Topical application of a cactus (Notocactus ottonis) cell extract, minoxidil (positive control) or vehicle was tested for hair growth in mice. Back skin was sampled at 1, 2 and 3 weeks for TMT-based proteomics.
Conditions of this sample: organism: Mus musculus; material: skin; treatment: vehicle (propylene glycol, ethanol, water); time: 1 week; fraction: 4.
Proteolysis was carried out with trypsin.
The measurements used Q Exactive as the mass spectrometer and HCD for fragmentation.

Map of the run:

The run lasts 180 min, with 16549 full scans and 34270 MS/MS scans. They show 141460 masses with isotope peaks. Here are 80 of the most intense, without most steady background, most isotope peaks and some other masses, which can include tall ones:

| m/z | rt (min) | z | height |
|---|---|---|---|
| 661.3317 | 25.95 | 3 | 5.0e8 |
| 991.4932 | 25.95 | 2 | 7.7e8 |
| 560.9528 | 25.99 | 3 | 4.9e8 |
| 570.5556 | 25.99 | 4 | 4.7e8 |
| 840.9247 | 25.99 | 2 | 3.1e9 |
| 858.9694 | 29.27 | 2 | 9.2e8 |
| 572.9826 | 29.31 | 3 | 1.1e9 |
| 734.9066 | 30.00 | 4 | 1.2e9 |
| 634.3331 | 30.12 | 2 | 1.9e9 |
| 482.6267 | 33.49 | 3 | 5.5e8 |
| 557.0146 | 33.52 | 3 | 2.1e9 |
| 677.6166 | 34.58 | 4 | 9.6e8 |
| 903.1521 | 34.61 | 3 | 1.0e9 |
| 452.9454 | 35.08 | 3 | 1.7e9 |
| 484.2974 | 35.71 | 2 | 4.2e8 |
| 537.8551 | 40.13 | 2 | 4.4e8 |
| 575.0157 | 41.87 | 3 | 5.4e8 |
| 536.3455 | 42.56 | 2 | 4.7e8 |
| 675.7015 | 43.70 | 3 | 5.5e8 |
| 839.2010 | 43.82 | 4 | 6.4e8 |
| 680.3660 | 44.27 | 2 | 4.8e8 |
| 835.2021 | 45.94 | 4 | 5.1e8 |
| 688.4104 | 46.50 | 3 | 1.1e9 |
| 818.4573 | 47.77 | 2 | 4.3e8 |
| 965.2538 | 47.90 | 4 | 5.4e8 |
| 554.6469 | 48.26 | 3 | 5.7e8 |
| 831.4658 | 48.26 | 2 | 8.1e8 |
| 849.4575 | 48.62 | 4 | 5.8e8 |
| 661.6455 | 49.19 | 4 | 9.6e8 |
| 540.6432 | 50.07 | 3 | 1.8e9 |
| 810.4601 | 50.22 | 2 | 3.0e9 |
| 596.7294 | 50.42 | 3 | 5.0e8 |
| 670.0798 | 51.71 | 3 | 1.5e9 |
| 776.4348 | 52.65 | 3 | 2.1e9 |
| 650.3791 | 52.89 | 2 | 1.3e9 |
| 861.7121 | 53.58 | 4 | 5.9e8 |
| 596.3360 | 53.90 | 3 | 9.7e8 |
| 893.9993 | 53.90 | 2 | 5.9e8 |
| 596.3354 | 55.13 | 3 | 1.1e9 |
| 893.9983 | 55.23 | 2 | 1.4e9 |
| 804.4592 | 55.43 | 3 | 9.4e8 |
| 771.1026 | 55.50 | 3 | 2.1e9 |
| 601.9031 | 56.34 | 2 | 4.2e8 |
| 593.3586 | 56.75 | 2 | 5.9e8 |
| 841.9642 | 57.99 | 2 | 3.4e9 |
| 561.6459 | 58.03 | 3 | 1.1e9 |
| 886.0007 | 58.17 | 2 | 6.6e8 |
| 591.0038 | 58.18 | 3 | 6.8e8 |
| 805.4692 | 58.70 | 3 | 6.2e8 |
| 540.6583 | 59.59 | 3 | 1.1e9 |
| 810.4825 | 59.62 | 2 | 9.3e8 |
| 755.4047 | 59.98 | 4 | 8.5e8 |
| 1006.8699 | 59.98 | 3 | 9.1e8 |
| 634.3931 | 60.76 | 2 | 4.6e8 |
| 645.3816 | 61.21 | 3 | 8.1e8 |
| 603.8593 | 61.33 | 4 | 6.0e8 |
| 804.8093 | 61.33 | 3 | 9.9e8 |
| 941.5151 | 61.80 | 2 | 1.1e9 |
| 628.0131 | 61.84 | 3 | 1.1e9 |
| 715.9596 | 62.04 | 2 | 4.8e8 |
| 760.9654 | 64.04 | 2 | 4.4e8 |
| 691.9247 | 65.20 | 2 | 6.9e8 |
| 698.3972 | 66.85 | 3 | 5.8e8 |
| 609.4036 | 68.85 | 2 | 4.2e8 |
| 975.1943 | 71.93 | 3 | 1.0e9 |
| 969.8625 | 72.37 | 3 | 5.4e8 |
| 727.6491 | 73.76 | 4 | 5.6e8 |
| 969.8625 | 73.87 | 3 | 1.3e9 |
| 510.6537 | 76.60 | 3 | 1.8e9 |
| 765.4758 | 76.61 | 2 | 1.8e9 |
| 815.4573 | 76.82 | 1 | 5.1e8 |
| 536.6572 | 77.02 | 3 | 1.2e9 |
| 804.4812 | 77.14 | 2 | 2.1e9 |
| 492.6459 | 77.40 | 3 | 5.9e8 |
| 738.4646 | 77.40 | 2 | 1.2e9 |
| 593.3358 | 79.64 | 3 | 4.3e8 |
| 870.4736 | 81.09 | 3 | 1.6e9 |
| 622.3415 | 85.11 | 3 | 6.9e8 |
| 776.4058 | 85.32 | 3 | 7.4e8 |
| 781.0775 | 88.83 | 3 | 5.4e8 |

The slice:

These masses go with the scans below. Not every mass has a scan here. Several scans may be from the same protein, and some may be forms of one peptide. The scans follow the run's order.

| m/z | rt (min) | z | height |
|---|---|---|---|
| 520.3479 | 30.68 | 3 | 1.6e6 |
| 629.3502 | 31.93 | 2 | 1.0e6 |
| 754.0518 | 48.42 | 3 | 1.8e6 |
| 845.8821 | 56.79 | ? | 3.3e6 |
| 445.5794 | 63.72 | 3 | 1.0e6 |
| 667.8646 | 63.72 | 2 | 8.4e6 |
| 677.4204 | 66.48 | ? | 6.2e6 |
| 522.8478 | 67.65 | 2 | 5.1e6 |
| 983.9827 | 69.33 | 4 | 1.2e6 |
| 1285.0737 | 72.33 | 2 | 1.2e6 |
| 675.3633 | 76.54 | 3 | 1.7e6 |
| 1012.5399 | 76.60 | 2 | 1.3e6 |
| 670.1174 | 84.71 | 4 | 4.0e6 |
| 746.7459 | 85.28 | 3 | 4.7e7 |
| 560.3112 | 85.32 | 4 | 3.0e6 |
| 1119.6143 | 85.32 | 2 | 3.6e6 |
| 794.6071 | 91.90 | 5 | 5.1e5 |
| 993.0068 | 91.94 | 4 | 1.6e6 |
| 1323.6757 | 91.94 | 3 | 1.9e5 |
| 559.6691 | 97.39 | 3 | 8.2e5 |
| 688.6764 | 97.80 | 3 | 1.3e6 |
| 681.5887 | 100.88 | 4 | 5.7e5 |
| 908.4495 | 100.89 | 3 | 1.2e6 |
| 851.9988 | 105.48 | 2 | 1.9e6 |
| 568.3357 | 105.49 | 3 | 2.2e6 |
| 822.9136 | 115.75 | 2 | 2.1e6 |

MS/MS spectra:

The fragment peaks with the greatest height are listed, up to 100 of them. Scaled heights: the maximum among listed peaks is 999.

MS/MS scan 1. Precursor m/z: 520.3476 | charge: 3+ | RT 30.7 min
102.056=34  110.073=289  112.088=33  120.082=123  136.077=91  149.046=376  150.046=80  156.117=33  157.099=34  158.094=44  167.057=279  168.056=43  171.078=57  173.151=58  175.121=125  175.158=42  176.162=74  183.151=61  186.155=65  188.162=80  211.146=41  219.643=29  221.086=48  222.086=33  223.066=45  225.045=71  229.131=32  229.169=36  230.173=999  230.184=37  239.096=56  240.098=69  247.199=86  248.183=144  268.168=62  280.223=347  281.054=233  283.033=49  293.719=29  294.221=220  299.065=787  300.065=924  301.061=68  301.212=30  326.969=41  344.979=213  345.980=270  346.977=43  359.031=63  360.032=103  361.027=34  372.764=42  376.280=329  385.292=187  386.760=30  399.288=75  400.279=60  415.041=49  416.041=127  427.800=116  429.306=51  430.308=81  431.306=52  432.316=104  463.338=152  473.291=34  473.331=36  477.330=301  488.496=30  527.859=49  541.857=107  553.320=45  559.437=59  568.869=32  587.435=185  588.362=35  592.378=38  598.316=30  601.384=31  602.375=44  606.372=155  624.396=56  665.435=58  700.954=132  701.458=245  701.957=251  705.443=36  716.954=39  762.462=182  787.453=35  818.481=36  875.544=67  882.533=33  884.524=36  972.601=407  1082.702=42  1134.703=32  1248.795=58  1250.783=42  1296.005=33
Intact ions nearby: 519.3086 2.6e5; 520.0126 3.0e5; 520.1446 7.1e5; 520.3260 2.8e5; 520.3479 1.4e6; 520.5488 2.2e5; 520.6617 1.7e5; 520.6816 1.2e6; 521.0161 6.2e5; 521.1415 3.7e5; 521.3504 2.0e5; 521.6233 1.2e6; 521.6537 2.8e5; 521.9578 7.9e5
Annotated peaks: {"y1+ +K(+229.16)": 376.28, "y2+ +T": 477.33, "y3+ +E": 606.37, "y4+ +V": 705.44, "y5+ +G": 762.46, "y6+ +L": 875.54, "y7+ +P": 972.60, "b1+ +(+229.16)-K(+229.16)": 587.44, "b1++": 294.22, "b3++ +PL": 399.29, "b4++ +G": 427.80, "b6+ +VE": 1082.70, "b6++": 541.86, "b7++ +T": 592.38, "y3-H2O+": 588.36, "a1+": 559.44, "internal PLG": 268.17, "Imm-E": 102.06, "whole tag": 230.17}
Top candidate: (+229.16)-K(+229.16)PLGVETK(+229.16)
Confidence: secure

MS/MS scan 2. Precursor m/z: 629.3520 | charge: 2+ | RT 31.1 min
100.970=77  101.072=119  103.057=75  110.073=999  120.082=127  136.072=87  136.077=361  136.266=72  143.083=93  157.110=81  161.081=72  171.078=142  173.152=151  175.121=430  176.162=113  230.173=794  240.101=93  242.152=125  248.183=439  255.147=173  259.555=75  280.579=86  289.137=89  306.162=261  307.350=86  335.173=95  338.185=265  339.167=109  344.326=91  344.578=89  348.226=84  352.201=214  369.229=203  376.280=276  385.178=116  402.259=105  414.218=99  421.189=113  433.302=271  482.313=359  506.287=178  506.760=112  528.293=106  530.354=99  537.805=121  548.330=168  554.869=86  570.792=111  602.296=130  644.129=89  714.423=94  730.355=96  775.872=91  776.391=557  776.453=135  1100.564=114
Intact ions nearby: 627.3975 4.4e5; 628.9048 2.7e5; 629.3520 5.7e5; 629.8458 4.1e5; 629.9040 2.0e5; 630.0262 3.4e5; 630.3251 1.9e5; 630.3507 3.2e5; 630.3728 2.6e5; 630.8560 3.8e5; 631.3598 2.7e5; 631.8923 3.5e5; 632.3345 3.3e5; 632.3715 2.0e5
Annotated peaks: {"y1+ +R": 175.12, "y3+ +PP": 369.23, "y4+ +I": 482.31, "b2+ +(+229.16)-TA": 402.26, "b5+ +VC(+57.02)D": 776.39, "y1-H2O+": 157.11, "y2-NH3+": 255.15, "y3-NH3+": 352.20, "whole tag": 230.17}
Top candidate: (+229.16)-TAVC(+57.02)DIPPR
Confidence: favoured

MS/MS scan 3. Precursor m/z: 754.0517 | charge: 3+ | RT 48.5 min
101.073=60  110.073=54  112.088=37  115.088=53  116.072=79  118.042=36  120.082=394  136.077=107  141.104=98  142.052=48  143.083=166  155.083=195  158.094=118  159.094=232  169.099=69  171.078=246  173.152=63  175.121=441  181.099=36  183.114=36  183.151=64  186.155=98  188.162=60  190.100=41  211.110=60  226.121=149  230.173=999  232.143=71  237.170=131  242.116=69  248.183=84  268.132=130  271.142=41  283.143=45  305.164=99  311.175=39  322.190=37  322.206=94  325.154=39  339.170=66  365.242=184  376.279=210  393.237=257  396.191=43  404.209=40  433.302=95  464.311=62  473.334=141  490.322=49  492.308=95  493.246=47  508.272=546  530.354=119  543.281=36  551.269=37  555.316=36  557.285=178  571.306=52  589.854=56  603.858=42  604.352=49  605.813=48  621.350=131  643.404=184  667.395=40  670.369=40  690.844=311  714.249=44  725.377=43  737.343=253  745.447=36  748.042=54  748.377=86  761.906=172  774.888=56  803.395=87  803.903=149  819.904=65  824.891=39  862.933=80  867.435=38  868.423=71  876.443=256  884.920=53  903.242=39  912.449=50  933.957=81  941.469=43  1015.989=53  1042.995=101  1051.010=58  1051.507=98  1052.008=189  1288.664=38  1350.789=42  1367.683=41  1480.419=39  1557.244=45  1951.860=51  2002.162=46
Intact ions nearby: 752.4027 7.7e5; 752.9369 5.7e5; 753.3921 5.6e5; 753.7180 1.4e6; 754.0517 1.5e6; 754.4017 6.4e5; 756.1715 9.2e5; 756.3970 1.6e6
Annotated peaks: {"y1+ +R": 175.12, "y2+ +F": 322.19, "y3+ +W": 508.27, "y5+ +ND": 737.34, "y11++": 819.90, "y13++ +VE": 933.96, "b1+ +(+229.16)-Y": 393.24, "b2+ +V": 492.31, "b3+ +E": 621.35, "b6++ +NNK(+229.16)": 603.86, "b9++ +NSD": 761.91, "b11++ +ND": 876.44, "y1-NH3+": 158.09, "y2-NH3+": 305.16, "b11-H2O++": 867.44, "a1+": 365.24, "a2+": 464.31, "parent-NH3+++": 748.04, "Imm-R-NH3": 112.09, "Imm-F": 120.08, "Imm-Y": 136.08, "Imm-W": 159.09, "whole tag": 230.17, "parent-NH3+++ M+1": 748.38}
Top candidate: (+229.16)-YVENNK(+229.16)NSDNDWFR at M+1
Confidence: secure

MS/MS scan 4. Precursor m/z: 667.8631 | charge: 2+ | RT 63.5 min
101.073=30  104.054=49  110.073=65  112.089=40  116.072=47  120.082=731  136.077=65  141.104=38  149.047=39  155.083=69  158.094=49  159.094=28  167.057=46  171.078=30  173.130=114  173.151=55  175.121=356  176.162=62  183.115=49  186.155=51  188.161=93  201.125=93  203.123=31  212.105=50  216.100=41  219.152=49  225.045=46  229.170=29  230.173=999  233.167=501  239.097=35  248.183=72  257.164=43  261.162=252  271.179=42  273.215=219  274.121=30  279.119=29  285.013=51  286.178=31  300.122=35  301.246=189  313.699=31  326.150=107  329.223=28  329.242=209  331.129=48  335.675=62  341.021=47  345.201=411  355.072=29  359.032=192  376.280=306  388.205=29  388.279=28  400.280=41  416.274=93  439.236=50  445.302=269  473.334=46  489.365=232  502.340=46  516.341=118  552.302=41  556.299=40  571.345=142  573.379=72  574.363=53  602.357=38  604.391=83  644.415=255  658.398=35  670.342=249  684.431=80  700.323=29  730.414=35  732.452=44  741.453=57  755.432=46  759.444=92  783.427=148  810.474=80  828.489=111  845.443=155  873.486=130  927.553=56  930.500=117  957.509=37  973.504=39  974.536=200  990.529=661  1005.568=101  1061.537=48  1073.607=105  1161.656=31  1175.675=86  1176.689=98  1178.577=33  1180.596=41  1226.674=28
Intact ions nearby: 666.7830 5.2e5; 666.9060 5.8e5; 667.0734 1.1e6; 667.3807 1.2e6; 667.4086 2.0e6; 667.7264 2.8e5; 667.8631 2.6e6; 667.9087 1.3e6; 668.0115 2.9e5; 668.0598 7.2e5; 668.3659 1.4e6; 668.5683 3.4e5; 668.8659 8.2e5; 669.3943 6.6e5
Annotated peaks: {"y1+ +R": 175.12, "y4+ +FMV": 552.30, "y8+": 990.53, "b1+ +(+229.16)-D": 345.20, "b3+ +PN": 556.30, "b4+ +N": 670.34, "b5+ +L": 783.43, "b6+ +F": 930.50, "b7+ +M": 1061.54, "y1-NH3+": 158.09, "y2-NH3+": 257.16, "y3-NH3+": 388.21, "y8-NH3+": 973.50, "a5+": 755.43, "internal PNN": 326.15, "internal PNNL": 439.24, "Imm-M": 104.05, "Imm-R-NH3": 112.09, "Imm-F": 120.08, "whole tag": 230.17}
Top candidate: (+229.16)-DPNNLFMVR
Confidence: secure

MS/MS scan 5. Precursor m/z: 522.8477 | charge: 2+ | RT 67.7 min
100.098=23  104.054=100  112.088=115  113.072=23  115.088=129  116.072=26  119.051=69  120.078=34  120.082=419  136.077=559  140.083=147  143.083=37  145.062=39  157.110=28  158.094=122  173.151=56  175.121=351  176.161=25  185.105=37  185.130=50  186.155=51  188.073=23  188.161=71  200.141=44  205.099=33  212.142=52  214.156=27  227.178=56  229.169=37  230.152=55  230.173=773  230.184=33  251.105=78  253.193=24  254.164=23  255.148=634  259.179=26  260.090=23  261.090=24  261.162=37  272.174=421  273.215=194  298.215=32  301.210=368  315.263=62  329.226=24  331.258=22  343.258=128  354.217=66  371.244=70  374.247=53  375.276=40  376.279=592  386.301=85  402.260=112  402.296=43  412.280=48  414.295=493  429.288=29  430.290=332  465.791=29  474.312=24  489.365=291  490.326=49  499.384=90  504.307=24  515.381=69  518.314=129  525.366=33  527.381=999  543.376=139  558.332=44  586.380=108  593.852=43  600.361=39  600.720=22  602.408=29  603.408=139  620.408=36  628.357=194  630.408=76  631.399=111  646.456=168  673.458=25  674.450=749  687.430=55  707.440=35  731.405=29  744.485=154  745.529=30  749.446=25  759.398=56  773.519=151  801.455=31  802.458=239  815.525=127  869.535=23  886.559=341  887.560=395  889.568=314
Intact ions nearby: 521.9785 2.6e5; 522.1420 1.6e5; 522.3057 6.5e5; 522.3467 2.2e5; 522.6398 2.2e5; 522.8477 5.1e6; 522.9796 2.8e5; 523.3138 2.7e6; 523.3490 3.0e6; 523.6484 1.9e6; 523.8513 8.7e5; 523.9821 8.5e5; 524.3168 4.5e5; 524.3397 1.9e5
Annotated peaks: {"y1+ +R": 175.12, "y2+ +P": 272.17, "y3+ +V": 371.24, "y4+ +F": 518.31, "y5+ +L": 631.40, "y6+ +L": 744.49, "b1+ +(+229.16)-A": 301.21, "b2+ +L": 414.30, "b3+ +L": 527.38, "b4+ +F": 674.45, "b5+ +V": 773.52, "y1-H2O+": 157.11, "y1-NH3+": 158.09, "y2-H2O+": 254.16, "y2-NH3+": 255.15, "y3-NH3+": 354.22, "a1+": 273.22, "a2+": 386.30, "a3+": 499.38, "a4+": 646.46, "a5+": 745.53, "internal LL": 227.18, "internal LF": 261.16, "internal LLF": 374.25, "Imm-R-NH3": 112.09, "Imm-F": 120.08, "whole tag": 230.17}
Top candidate: (+229.16)-ALLFVPR
Confidence: secure

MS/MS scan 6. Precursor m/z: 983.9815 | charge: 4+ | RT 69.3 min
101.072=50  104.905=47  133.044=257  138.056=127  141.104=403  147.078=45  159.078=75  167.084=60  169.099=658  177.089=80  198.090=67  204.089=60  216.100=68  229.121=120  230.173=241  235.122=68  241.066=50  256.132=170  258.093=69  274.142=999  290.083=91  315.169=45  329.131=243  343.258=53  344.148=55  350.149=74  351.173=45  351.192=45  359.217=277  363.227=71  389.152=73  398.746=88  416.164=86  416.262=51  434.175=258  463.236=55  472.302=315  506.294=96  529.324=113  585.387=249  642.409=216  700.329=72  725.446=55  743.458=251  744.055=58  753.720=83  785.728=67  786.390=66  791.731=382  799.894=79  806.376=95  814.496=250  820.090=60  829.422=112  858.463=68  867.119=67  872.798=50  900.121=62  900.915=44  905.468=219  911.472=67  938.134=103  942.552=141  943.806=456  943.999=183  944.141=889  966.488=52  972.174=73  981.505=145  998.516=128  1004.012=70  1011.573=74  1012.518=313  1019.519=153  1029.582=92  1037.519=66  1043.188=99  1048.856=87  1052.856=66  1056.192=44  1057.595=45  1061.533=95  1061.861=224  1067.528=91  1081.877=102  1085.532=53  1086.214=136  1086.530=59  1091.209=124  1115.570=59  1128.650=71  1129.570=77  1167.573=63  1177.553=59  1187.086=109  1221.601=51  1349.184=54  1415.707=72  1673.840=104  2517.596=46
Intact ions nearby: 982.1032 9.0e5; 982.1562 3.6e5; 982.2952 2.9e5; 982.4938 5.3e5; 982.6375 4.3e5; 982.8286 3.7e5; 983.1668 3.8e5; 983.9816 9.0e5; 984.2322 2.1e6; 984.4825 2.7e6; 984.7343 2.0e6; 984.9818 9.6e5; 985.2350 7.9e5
Annotated peaks: {"y2+ +AS": 177.09, "y3+ +P": 274.14, "y4+ +C(+57.02)": 434.18, "b1+ +(+229.16)-E": 359.22, "b2+ +I": 472.30, "b3+ +L": 585.39, "b4+ +G": 642.41, "b5+ +T": 743.46, "b6+ +A": 814.50, "b7+ +Q": 942.55, "b8+ +S": 1029.58, "b9+ +V": 1128.65, "b14+": 1673.84, "b16++ +GR": 944.00, "b17++ +H": 1012.52, "b19++ +PH": 1129.57, "b20++ +D": 1187.09, "b20+++": 791.73, "b21+++ +I": 829.42, "b22+++ +I": 867.12, "b23+++ +D": 905.47, "b24+++ +D": 943.81, "b25+++ +I": 981.51, "b26+++ +N": 1019.52, "b28+++ +SG": 1067.53, "b29+++ +A": 1091.21, "y2-H2O+": 159.08, "y3-H2O+": 256.13, "y4-H2O+": 416.16, "b5-H2O+": 725.45, "b8-H2O+": 1011.57, "b17-NH3++": 1004.01, "b23-NH3++": 1349.18, "internal PA-CO": 141.10, "internal PA": 169.10, "internal QS-H2O": 198.09, "internal QS": 216.10, "internal DI": 229.12, "internal HP": 235.12, "internal C(+57.02)P": 258.09, "internal EC(+57.02)": 290.08, "internal QSV": 315.17, "internal C(+57.02)PA": 329.13, "internal IDD": 344.15, "internal PHD": 350.15, "internal GRH": 351.19, "internal VEC(+57.02)": 389.15, "internal PHDI": 463.24, "Imm-Q": 101.07, "Imm-C(cam)": 133.04, "whole tag": 230.17, "b24+++ M+1": 944.14}
Top candidate: (+229.16)-EILGTAQSVGC(+57.02)NVDGRHPHDIIDDINSGAVEC(+57.02)PAS
Confidence: secure

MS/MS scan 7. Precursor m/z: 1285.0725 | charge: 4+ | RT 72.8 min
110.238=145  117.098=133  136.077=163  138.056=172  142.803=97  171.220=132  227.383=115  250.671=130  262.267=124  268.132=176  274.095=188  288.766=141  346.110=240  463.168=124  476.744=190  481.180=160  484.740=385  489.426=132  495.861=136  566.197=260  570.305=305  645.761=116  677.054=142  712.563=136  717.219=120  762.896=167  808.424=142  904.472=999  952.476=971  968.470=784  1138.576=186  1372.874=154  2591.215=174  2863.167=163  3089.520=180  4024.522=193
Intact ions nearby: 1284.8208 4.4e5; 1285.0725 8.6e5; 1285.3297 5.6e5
Annotated peaks: none
Top candidate: not identified

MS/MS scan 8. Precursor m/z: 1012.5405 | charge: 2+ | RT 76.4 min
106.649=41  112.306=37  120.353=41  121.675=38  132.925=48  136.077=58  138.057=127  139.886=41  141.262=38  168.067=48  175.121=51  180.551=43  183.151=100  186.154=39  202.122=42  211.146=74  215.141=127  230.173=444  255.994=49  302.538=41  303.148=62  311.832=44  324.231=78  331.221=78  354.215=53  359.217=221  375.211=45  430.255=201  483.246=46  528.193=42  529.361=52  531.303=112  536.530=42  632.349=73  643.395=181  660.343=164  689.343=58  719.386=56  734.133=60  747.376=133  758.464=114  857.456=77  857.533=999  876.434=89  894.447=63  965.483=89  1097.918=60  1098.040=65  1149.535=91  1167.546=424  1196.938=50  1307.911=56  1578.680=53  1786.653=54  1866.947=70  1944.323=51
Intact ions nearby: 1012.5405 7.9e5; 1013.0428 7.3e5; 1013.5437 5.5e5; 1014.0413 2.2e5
Annotated peaks: {"y2+ +PV": 215.14, "y7+": 857.53, "b1+ +(+229.16)-E": 359.22, "b2+ +A": 430.26, "b3+ +T": 531.30, "b4+ +E": 660.34, "b5+ +S": 747.38, "b6+ +F": 894.45, "b7+ +A": 965.48, "b9+ +SD": 1167.55, "y3-NH3+": 354.22, "b6-H2O+": 876.43, "b9-H2O+": 1149.54, "a1+": 331.22, "a4+": 632.35, "a5+": 719.39, "internal PI-CO": 183.15, "internal PI": 211.15, "internal PIL": 324.23, "internal PILYR": 643.40, "Imm-Y": 136.08, "whole tag": 230.17}
Top candidate: (+229.16)-EATESFASDPILYRPV
Confidence: secure

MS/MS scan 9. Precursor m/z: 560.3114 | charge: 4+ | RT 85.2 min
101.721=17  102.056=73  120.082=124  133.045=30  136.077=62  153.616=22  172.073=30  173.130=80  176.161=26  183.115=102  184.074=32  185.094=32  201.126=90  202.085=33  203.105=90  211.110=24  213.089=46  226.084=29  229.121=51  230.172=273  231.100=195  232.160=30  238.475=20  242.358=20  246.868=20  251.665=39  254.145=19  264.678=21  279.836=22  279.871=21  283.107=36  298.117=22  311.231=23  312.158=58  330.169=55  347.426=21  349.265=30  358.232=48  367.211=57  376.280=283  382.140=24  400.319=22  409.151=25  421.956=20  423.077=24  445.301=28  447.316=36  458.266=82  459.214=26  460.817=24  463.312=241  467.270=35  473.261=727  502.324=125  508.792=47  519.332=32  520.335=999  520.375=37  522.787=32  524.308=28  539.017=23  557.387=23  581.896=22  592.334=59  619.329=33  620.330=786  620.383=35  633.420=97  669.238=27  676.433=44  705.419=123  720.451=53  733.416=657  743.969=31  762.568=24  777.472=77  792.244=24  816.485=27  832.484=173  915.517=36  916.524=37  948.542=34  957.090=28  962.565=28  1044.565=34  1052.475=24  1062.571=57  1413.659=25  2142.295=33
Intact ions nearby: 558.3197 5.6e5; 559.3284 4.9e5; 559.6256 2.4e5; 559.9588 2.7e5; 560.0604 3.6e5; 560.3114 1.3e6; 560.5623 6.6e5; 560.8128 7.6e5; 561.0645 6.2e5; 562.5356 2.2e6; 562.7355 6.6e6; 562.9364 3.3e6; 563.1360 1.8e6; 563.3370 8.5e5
Annotated peaks: {"y1+ +K(+229.16)": 376.28, "y2+ +S": 463.31, "y2++": 232.16, "y3+ +G": 520.34, "y4+ +L": 633.42, "y5+ +S": 720.45, "y6+ +G": 777.47, "y8+ +NG": 948.54, "b2+ +(+229.16)-GA": 358.23, "b3+ +D": 473.26, "b4+ +F": 620.33, "b5+ +L": 733.42, "b6+ +V": 832.48, "b8+ +TE": 1062.57, "y2-H2O+": 445.30, "y3-H2O+": 502.32, "y3-H2O++": 251.67, "y7-H2O+": 816.49, "b7-H2O+": 915.52, "b8-H2O+": 1044.57, "a4+": 592.33, "a5+": 705.42, "internal NG": 172.07, "internal VT-CO": 173.13, "internal VT-H2O": 183.12, "internal GGS-H2O": 184.07, "internal VT": 201.13, "internal GGS": 202.09, "internal TE-CO": 203.11, "internal EV-H2O": 211.11, "internal TE-H2O": 213.09, "internal EV": 229.12, "internal TE": 231.10, "internal VTE-H2O": 312.16, "internal VTE": 330.17, "internal TEVE": 459.21, "Imm-E": 102.06, "Imm-F": 120.08, "whole tag": 230.17, "b7-H2O+ M+1": 916.52}
Top candidate: (+229.16)-GADFLVTEVENGGSLGSK(+229.16)
Confidence: secure

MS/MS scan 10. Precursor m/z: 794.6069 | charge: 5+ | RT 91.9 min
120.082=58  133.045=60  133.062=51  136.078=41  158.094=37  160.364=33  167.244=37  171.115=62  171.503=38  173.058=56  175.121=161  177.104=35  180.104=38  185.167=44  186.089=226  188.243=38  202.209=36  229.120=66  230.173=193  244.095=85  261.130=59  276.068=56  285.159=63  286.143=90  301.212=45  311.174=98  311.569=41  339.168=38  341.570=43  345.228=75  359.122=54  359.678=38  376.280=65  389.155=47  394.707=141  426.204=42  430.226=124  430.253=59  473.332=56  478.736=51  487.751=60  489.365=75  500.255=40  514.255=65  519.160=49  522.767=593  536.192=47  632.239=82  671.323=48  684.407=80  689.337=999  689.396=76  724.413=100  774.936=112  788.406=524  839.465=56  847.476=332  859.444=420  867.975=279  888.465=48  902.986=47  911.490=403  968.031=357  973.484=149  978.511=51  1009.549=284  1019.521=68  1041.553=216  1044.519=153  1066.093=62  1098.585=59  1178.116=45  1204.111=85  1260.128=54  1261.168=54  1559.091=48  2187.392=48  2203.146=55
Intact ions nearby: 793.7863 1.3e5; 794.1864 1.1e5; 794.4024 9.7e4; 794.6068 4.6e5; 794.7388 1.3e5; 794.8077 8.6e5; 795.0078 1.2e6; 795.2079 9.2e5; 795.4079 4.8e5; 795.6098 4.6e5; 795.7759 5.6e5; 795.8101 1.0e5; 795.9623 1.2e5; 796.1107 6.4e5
Annotated peaks: {"y1+ +R": 175.12, "y3+ +AV": 345.23, "y6+ +PLE": 684.41, "y7+ +Y": 847.48, "y9+ +GD": 1019.52, "y11++ +AK(+229.16)": 724.41, "y12++ +T": 774.94, "y13++ +E": 839.47, "y14++ +G": 867.98, "y15++ +S": 911.49, "y16++ +L": 968.03, "y17++ +M(+15.99)": 1041.55, "y19++ +C(+57.02)I": 1178.12, "b1+ +(+229.16)-A": 301.21, "b2+ +E": 430.25, "b5+ +GSD": 689.34, "b6+ +V": 788.41, "b7+ +A": 859.44, "b8+ +N": 973.48, "b9+ +A": 1044.52, "y1-NH3+": 158.09, "y15-NH3++": 902.99, "y17-CH4SO++": 1009.55, "b5-H2O+": 671.32, "internal VA": 171.12, "internal DG": 173.06, "internal AN": 186.09, "internal LD": 229.12, "internal DGA": 244.10, "internal IM(+15.99)": 261.13, "internal DC(+57.02)": 276.07, "internal VAN": 285.16, "internal DVA": 286.14, "internal DGAD": 359.12, "internal DC(+57.02)I": 389.16, "internal DC(+57.02)IM(+15.99)": 536.19, "Imm-C(cam)": 133.05, "Imm-Y": 136.08, "whole tag": 230.17}
Top candidate: (+229.16)-AEGSDVANAVLDGADC(+57.02)IM(+15.99)LSGETAK(+229.16)GDYPLEAVR
Confidence: secure

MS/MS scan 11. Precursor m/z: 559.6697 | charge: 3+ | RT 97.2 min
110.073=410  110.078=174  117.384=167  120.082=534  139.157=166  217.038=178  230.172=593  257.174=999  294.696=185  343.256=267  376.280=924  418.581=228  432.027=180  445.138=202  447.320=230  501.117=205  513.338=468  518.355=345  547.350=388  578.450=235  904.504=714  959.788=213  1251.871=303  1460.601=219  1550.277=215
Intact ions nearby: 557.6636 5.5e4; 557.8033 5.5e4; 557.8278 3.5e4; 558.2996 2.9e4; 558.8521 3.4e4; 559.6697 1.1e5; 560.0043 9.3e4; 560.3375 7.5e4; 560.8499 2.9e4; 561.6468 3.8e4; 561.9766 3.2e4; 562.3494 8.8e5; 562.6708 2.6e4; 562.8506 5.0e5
Annotated peaks: {"y1+ +K(+229.16)": 376.28, "y2+ +H": 513.34, "y2++": 257.17, "b1+ +(+229.16)-L": 343.26, "b3+ +FG": 547.35, "b6+ +LED": 904.50, "Imm-H": 110.07, "Imm-F": 120.08, "whole tag": 230.17}
Top candidate: (+229.16)-LFGLEDLFHK(+229.16)
Confidence: secure

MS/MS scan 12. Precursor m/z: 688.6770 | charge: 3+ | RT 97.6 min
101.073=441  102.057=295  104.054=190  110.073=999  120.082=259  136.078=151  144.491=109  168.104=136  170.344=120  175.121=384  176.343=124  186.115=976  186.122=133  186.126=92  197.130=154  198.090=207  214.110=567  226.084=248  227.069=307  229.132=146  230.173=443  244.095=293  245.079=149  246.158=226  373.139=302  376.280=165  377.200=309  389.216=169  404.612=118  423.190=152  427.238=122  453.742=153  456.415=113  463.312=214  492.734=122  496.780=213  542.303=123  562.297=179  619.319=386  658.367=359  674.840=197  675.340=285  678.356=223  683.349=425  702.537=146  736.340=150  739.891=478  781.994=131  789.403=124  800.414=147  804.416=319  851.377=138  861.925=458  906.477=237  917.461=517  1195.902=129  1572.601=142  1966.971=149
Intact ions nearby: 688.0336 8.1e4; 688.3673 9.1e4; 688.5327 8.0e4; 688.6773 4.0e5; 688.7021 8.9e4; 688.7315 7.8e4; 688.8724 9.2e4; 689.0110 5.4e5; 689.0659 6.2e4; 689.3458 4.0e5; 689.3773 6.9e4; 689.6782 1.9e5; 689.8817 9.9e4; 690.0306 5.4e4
Annotated peaks: none
Top candidate: not identified

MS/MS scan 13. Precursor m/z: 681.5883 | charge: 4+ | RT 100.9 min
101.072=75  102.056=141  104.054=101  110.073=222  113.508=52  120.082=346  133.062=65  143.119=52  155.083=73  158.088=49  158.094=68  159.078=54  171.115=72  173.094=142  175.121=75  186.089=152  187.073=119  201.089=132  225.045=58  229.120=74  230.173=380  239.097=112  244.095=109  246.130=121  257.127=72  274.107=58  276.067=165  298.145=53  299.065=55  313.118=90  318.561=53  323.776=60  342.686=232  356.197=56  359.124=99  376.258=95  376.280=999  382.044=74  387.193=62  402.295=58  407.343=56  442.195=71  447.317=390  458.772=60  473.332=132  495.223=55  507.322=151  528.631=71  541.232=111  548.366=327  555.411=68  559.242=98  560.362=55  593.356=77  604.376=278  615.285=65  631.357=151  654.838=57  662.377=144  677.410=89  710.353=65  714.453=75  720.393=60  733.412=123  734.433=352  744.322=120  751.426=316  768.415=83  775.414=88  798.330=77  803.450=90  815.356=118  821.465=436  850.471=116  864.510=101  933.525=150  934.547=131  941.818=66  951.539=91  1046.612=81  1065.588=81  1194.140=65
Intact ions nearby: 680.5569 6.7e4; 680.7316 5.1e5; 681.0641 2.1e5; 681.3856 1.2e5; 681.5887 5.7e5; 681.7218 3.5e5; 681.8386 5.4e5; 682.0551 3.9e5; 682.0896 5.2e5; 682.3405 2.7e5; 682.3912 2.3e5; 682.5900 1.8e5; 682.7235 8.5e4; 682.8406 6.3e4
Annotated peaks: {"y1+ +K(+229.16)": 376.28, "y2+ +A": 447.32, "y3+ +T": 548.37, "y4+ +E": 677.41, "y5+ +G": 734.43, "y6+ +S": 821.47, "y7+ +L": 934.55, "y8+ +M": 1065.59, "b2+ +AE": 201.09, "b6+": 559.24, "b8+ +AN": 744.32, "b9+ +A": 815.36, "y6-H2O+": 803.45, "y7-H2O++": 458.77, "b6-H2O+": 541.23, "b9-NH3+": 798.33, "a2+": 173.09, "internal DGA": 244.10, "internal ANA": 257.13, "internal EGS": 274.11, "internal VANA": 356.20, "internal DGAD": 359.12, "internal LSGE": 387.19, "Imm-E": 102.06, "Imm-M": 104.05, "whole tag": 230.17}
Top candidate: AEGSDVANAVLDGADC(+57.02)IMLSGETAK(+229.16)
Confidence: secure

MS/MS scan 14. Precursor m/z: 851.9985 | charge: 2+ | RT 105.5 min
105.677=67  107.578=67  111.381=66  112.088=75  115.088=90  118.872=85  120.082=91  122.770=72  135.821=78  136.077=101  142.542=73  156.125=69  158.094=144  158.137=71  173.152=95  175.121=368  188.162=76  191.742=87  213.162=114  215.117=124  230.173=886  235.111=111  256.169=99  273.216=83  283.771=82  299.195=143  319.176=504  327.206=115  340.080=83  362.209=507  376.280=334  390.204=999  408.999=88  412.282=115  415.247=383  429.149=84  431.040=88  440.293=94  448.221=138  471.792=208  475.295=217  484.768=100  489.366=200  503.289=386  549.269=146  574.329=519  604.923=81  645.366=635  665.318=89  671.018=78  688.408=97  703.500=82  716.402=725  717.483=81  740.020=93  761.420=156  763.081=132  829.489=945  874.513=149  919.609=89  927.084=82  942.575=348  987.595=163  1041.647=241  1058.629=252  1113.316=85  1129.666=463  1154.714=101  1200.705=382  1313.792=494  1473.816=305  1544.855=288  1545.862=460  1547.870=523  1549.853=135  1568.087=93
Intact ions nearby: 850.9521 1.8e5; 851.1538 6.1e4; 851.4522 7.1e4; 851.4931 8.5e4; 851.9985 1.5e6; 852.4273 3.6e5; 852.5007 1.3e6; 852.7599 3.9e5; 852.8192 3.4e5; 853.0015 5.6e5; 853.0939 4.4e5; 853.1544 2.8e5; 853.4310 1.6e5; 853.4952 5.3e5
Annotated peaks: {"y1+ +R": 175.12, "y3+ +SG": 319.18, "y4+ +E": 448.22, "y5+ +T": 549.27, "y7+ +VL": 761.42, "y8+ +I": 874.51, "y9+ +L": 987.60, "y10+ +A": 1058.63, "y11+ +A": 1129.67, "y12+ +A": 1200.71, "y13+ +L": 1313.79, "b1+ +(+229.16)-C(+57.02)": 390.20, "b2+ +L": 503.29, "b3+ +A": 574.33, "b4+ +A": 645.37, "b5+ +A": 716.40, "b6+ +L": 829.49, "b7+ +I": 942.58, "b8+ +V": 1041.65, "y1-NH3+": 158.09, "y2-NH3+": 215.12, "a1+": 362.21, "a2+": 475.30, "a5+": 688.41, "internal IV": 213.16, "internal LAA": 256.17, "internal LAAA": 327.21, "Imm-R-NH3": 112.09, "whole tag": 230.17}
Top candidate: (+229.16)-C(+57.02)LAAALIVLTESGR
Confidence: secure

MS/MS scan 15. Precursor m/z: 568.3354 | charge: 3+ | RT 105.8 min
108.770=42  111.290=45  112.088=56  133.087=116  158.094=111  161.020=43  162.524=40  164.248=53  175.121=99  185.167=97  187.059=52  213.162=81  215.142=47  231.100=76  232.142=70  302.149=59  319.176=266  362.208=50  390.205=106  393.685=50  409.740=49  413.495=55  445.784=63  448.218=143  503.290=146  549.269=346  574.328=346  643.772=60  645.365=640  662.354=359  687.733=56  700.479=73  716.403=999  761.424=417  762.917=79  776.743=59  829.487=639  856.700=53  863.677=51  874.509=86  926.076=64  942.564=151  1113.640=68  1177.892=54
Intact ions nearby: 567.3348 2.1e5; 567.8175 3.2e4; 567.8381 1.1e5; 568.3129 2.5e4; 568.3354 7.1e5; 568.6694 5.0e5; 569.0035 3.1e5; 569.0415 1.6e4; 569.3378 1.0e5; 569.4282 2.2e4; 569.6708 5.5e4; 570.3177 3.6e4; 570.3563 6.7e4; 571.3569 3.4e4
The same neutral mass as scan 14, at another charge and at about the same time. Recurring here: that scan's b5+, b6+, y1+, y3+, y4+, y5+, y7+ and y8+.
Annotated peaks: {"y1+ +R": 175.12, "y2+ +G": 232.14, "y3+ +S": 319.18, "y4+ +E": 448.22, "y5+ +T": 549.27, "y6+ +L": 662.35, "y7+ +V": 761.42, "y8+ +I": 874.51, "b1+ +(+229.16)-C(+57.02)": 390.21, "b2+ +L": 503.29, "b3+ +A": 574.33, "b4+ +A": 645.37, "b5+ +A": 716.40, "b6+ +L": 829.49, "y1-NH3+": 158.09, "y3-NH3+": 302.15, "a1+": 362.21, "internal IV-CO": 185.17, "internal IV": 213.16, "internal LT": 215.14, "internal TE": 231.10, "Imm-R-NH3": 112.09}
Top candidate: (+229.16)-C(+57.02)LAAALIVLTESGR
Confidence: secure

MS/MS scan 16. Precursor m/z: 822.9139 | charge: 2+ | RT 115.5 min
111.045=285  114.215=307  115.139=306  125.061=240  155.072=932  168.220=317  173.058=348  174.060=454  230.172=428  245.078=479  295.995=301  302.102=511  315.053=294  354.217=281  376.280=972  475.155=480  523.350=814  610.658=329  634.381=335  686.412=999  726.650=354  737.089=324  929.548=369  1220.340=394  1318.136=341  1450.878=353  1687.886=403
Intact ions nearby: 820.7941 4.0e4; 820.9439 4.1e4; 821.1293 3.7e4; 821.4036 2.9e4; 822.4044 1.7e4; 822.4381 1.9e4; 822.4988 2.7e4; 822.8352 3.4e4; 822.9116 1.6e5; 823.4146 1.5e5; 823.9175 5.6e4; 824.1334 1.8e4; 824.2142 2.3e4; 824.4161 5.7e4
Annotated peaks: {"y1+ +K(+229.16)": 376.28, "y2+ +F": 523.35, "y3+ +Y": 686.41, "b1+ +(+42.01)-M": 174.06, "b4+ +EDG": 475.16, "internal EDG": 302.10, "whole tag": 230.17}
Top candidate: (+42.01)-MEDGELIEYFK(+229.16)
Confidence: secure

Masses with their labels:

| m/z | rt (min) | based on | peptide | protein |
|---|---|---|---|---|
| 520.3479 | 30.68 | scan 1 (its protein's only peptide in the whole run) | (+229.16)-K(+229.16)PLGVETK(+229.16) | Scel (rests on one peptide) |
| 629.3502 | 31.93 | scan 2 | (+229.16)-TAVC(+57.02)DIPPR (uncertain) | Tubb4b (or a close relative), if the peptide is right |
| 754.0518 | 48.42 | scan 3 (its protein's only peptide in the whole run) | (+229.16)-YVENNK(+229.16)NSDNDWFR at M+1 | Ufc1 (rests on one peptide) |
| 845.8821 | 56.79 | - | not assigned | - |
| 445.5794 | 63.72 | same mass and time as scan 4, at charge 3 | (+229.16)-DPNNLFMVR | Psmd2 |
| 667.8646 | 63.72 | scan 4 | (+229.16)-DPNNLFMVR | Psmd2 |
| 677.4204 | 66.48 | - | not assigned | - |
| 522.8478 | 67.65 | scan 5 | (+229.16)-ALLFVPR | Hsp90aa1 |
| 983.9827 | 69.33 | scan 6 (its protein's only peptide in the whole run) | (+229.16)-EILGTAQSVGC(+57.02)NVDGRHPHDIIDDINSGAVEC(+57.02)PAS | Rpl12 (rests on one peptide) |
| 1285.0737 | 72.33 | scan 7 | not assigned | - |
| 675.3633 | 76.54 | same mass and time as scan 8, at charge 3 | (+229.16)-EATESFASDPILYRPV | Pkm |
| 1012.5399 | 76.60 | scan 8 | (+229.16)-EATESFASDPILYRPV | Pkm |
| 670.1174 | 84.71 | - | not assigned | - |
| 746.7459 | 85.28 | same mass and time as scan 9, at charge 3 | (+229.16)-GADFLVTEVENGGSLGSK(+229.16) | Pkm |
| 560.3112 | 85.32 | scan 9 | (+229.16)-GADFLVTEVENGGSLGSK(+229.16) | Pkm |
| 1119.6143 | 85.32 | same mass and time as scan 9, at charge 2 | (+229.16)-GADFLVTEVENGGSLGSK(+229.16) | Pkm |
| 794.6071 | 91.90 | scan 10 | (+229.16)-AEGSDVANAVLDGADC(+57.02)IM(+15.99)LSGETAK(+229.16)GDYPLEAVR | Pkm |
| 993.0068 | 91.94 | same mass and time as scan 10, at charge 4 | (+229.16)-AEGSDVANAVLDGADC(+57.02)IM(+15.99)LSGETAK(+229.16)GDYPLEAVR | Pkm |
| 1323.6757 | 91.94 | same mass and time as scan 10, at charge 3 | (+229.16)-AEGSDVANAVLDGADC(+57.02)IM(+15.99)LSGETAK(+229.16)GDYPLEAVR | Pkm |
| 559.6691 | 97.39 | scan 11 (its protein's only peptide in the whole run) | (+229.16)-LFGLEDLFHK(+229.16) | Acp7 (rests on one peptide) |
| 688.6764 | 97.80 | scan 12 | not assigned | - |
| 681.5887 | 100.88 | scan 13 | AEGSDVANAVLDGADC(+57.02)IMLSGETAK(+229.16) | Pkm |
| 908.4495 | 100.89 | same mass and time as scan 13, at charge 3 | AEGSDVANAVLDGADC(+57.02)IMLSGETAK(+229.16) | Pkm |
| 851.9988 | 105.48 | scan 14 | (+229.16)-C(+57.02)LAAALIVLTESGR | a variant or close relative of Pkm |
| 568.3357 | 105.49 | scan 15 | (+229.16)-C(+57.02)LAAALIVLTESGR | a variant or close relative of Pkm |
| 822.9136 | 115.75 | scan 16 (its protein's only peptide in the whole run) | (+42.01)-MEDGELIEYFK(+229.16) | Eif2b1 (rests on one peptide) |

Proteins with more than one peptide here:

- Scans 8, 9, 10, 13, 14 and 15: 5 peptides of Pyruvate kinase PKM (Pkm, P52480, Mus musculus) or of its close relatives.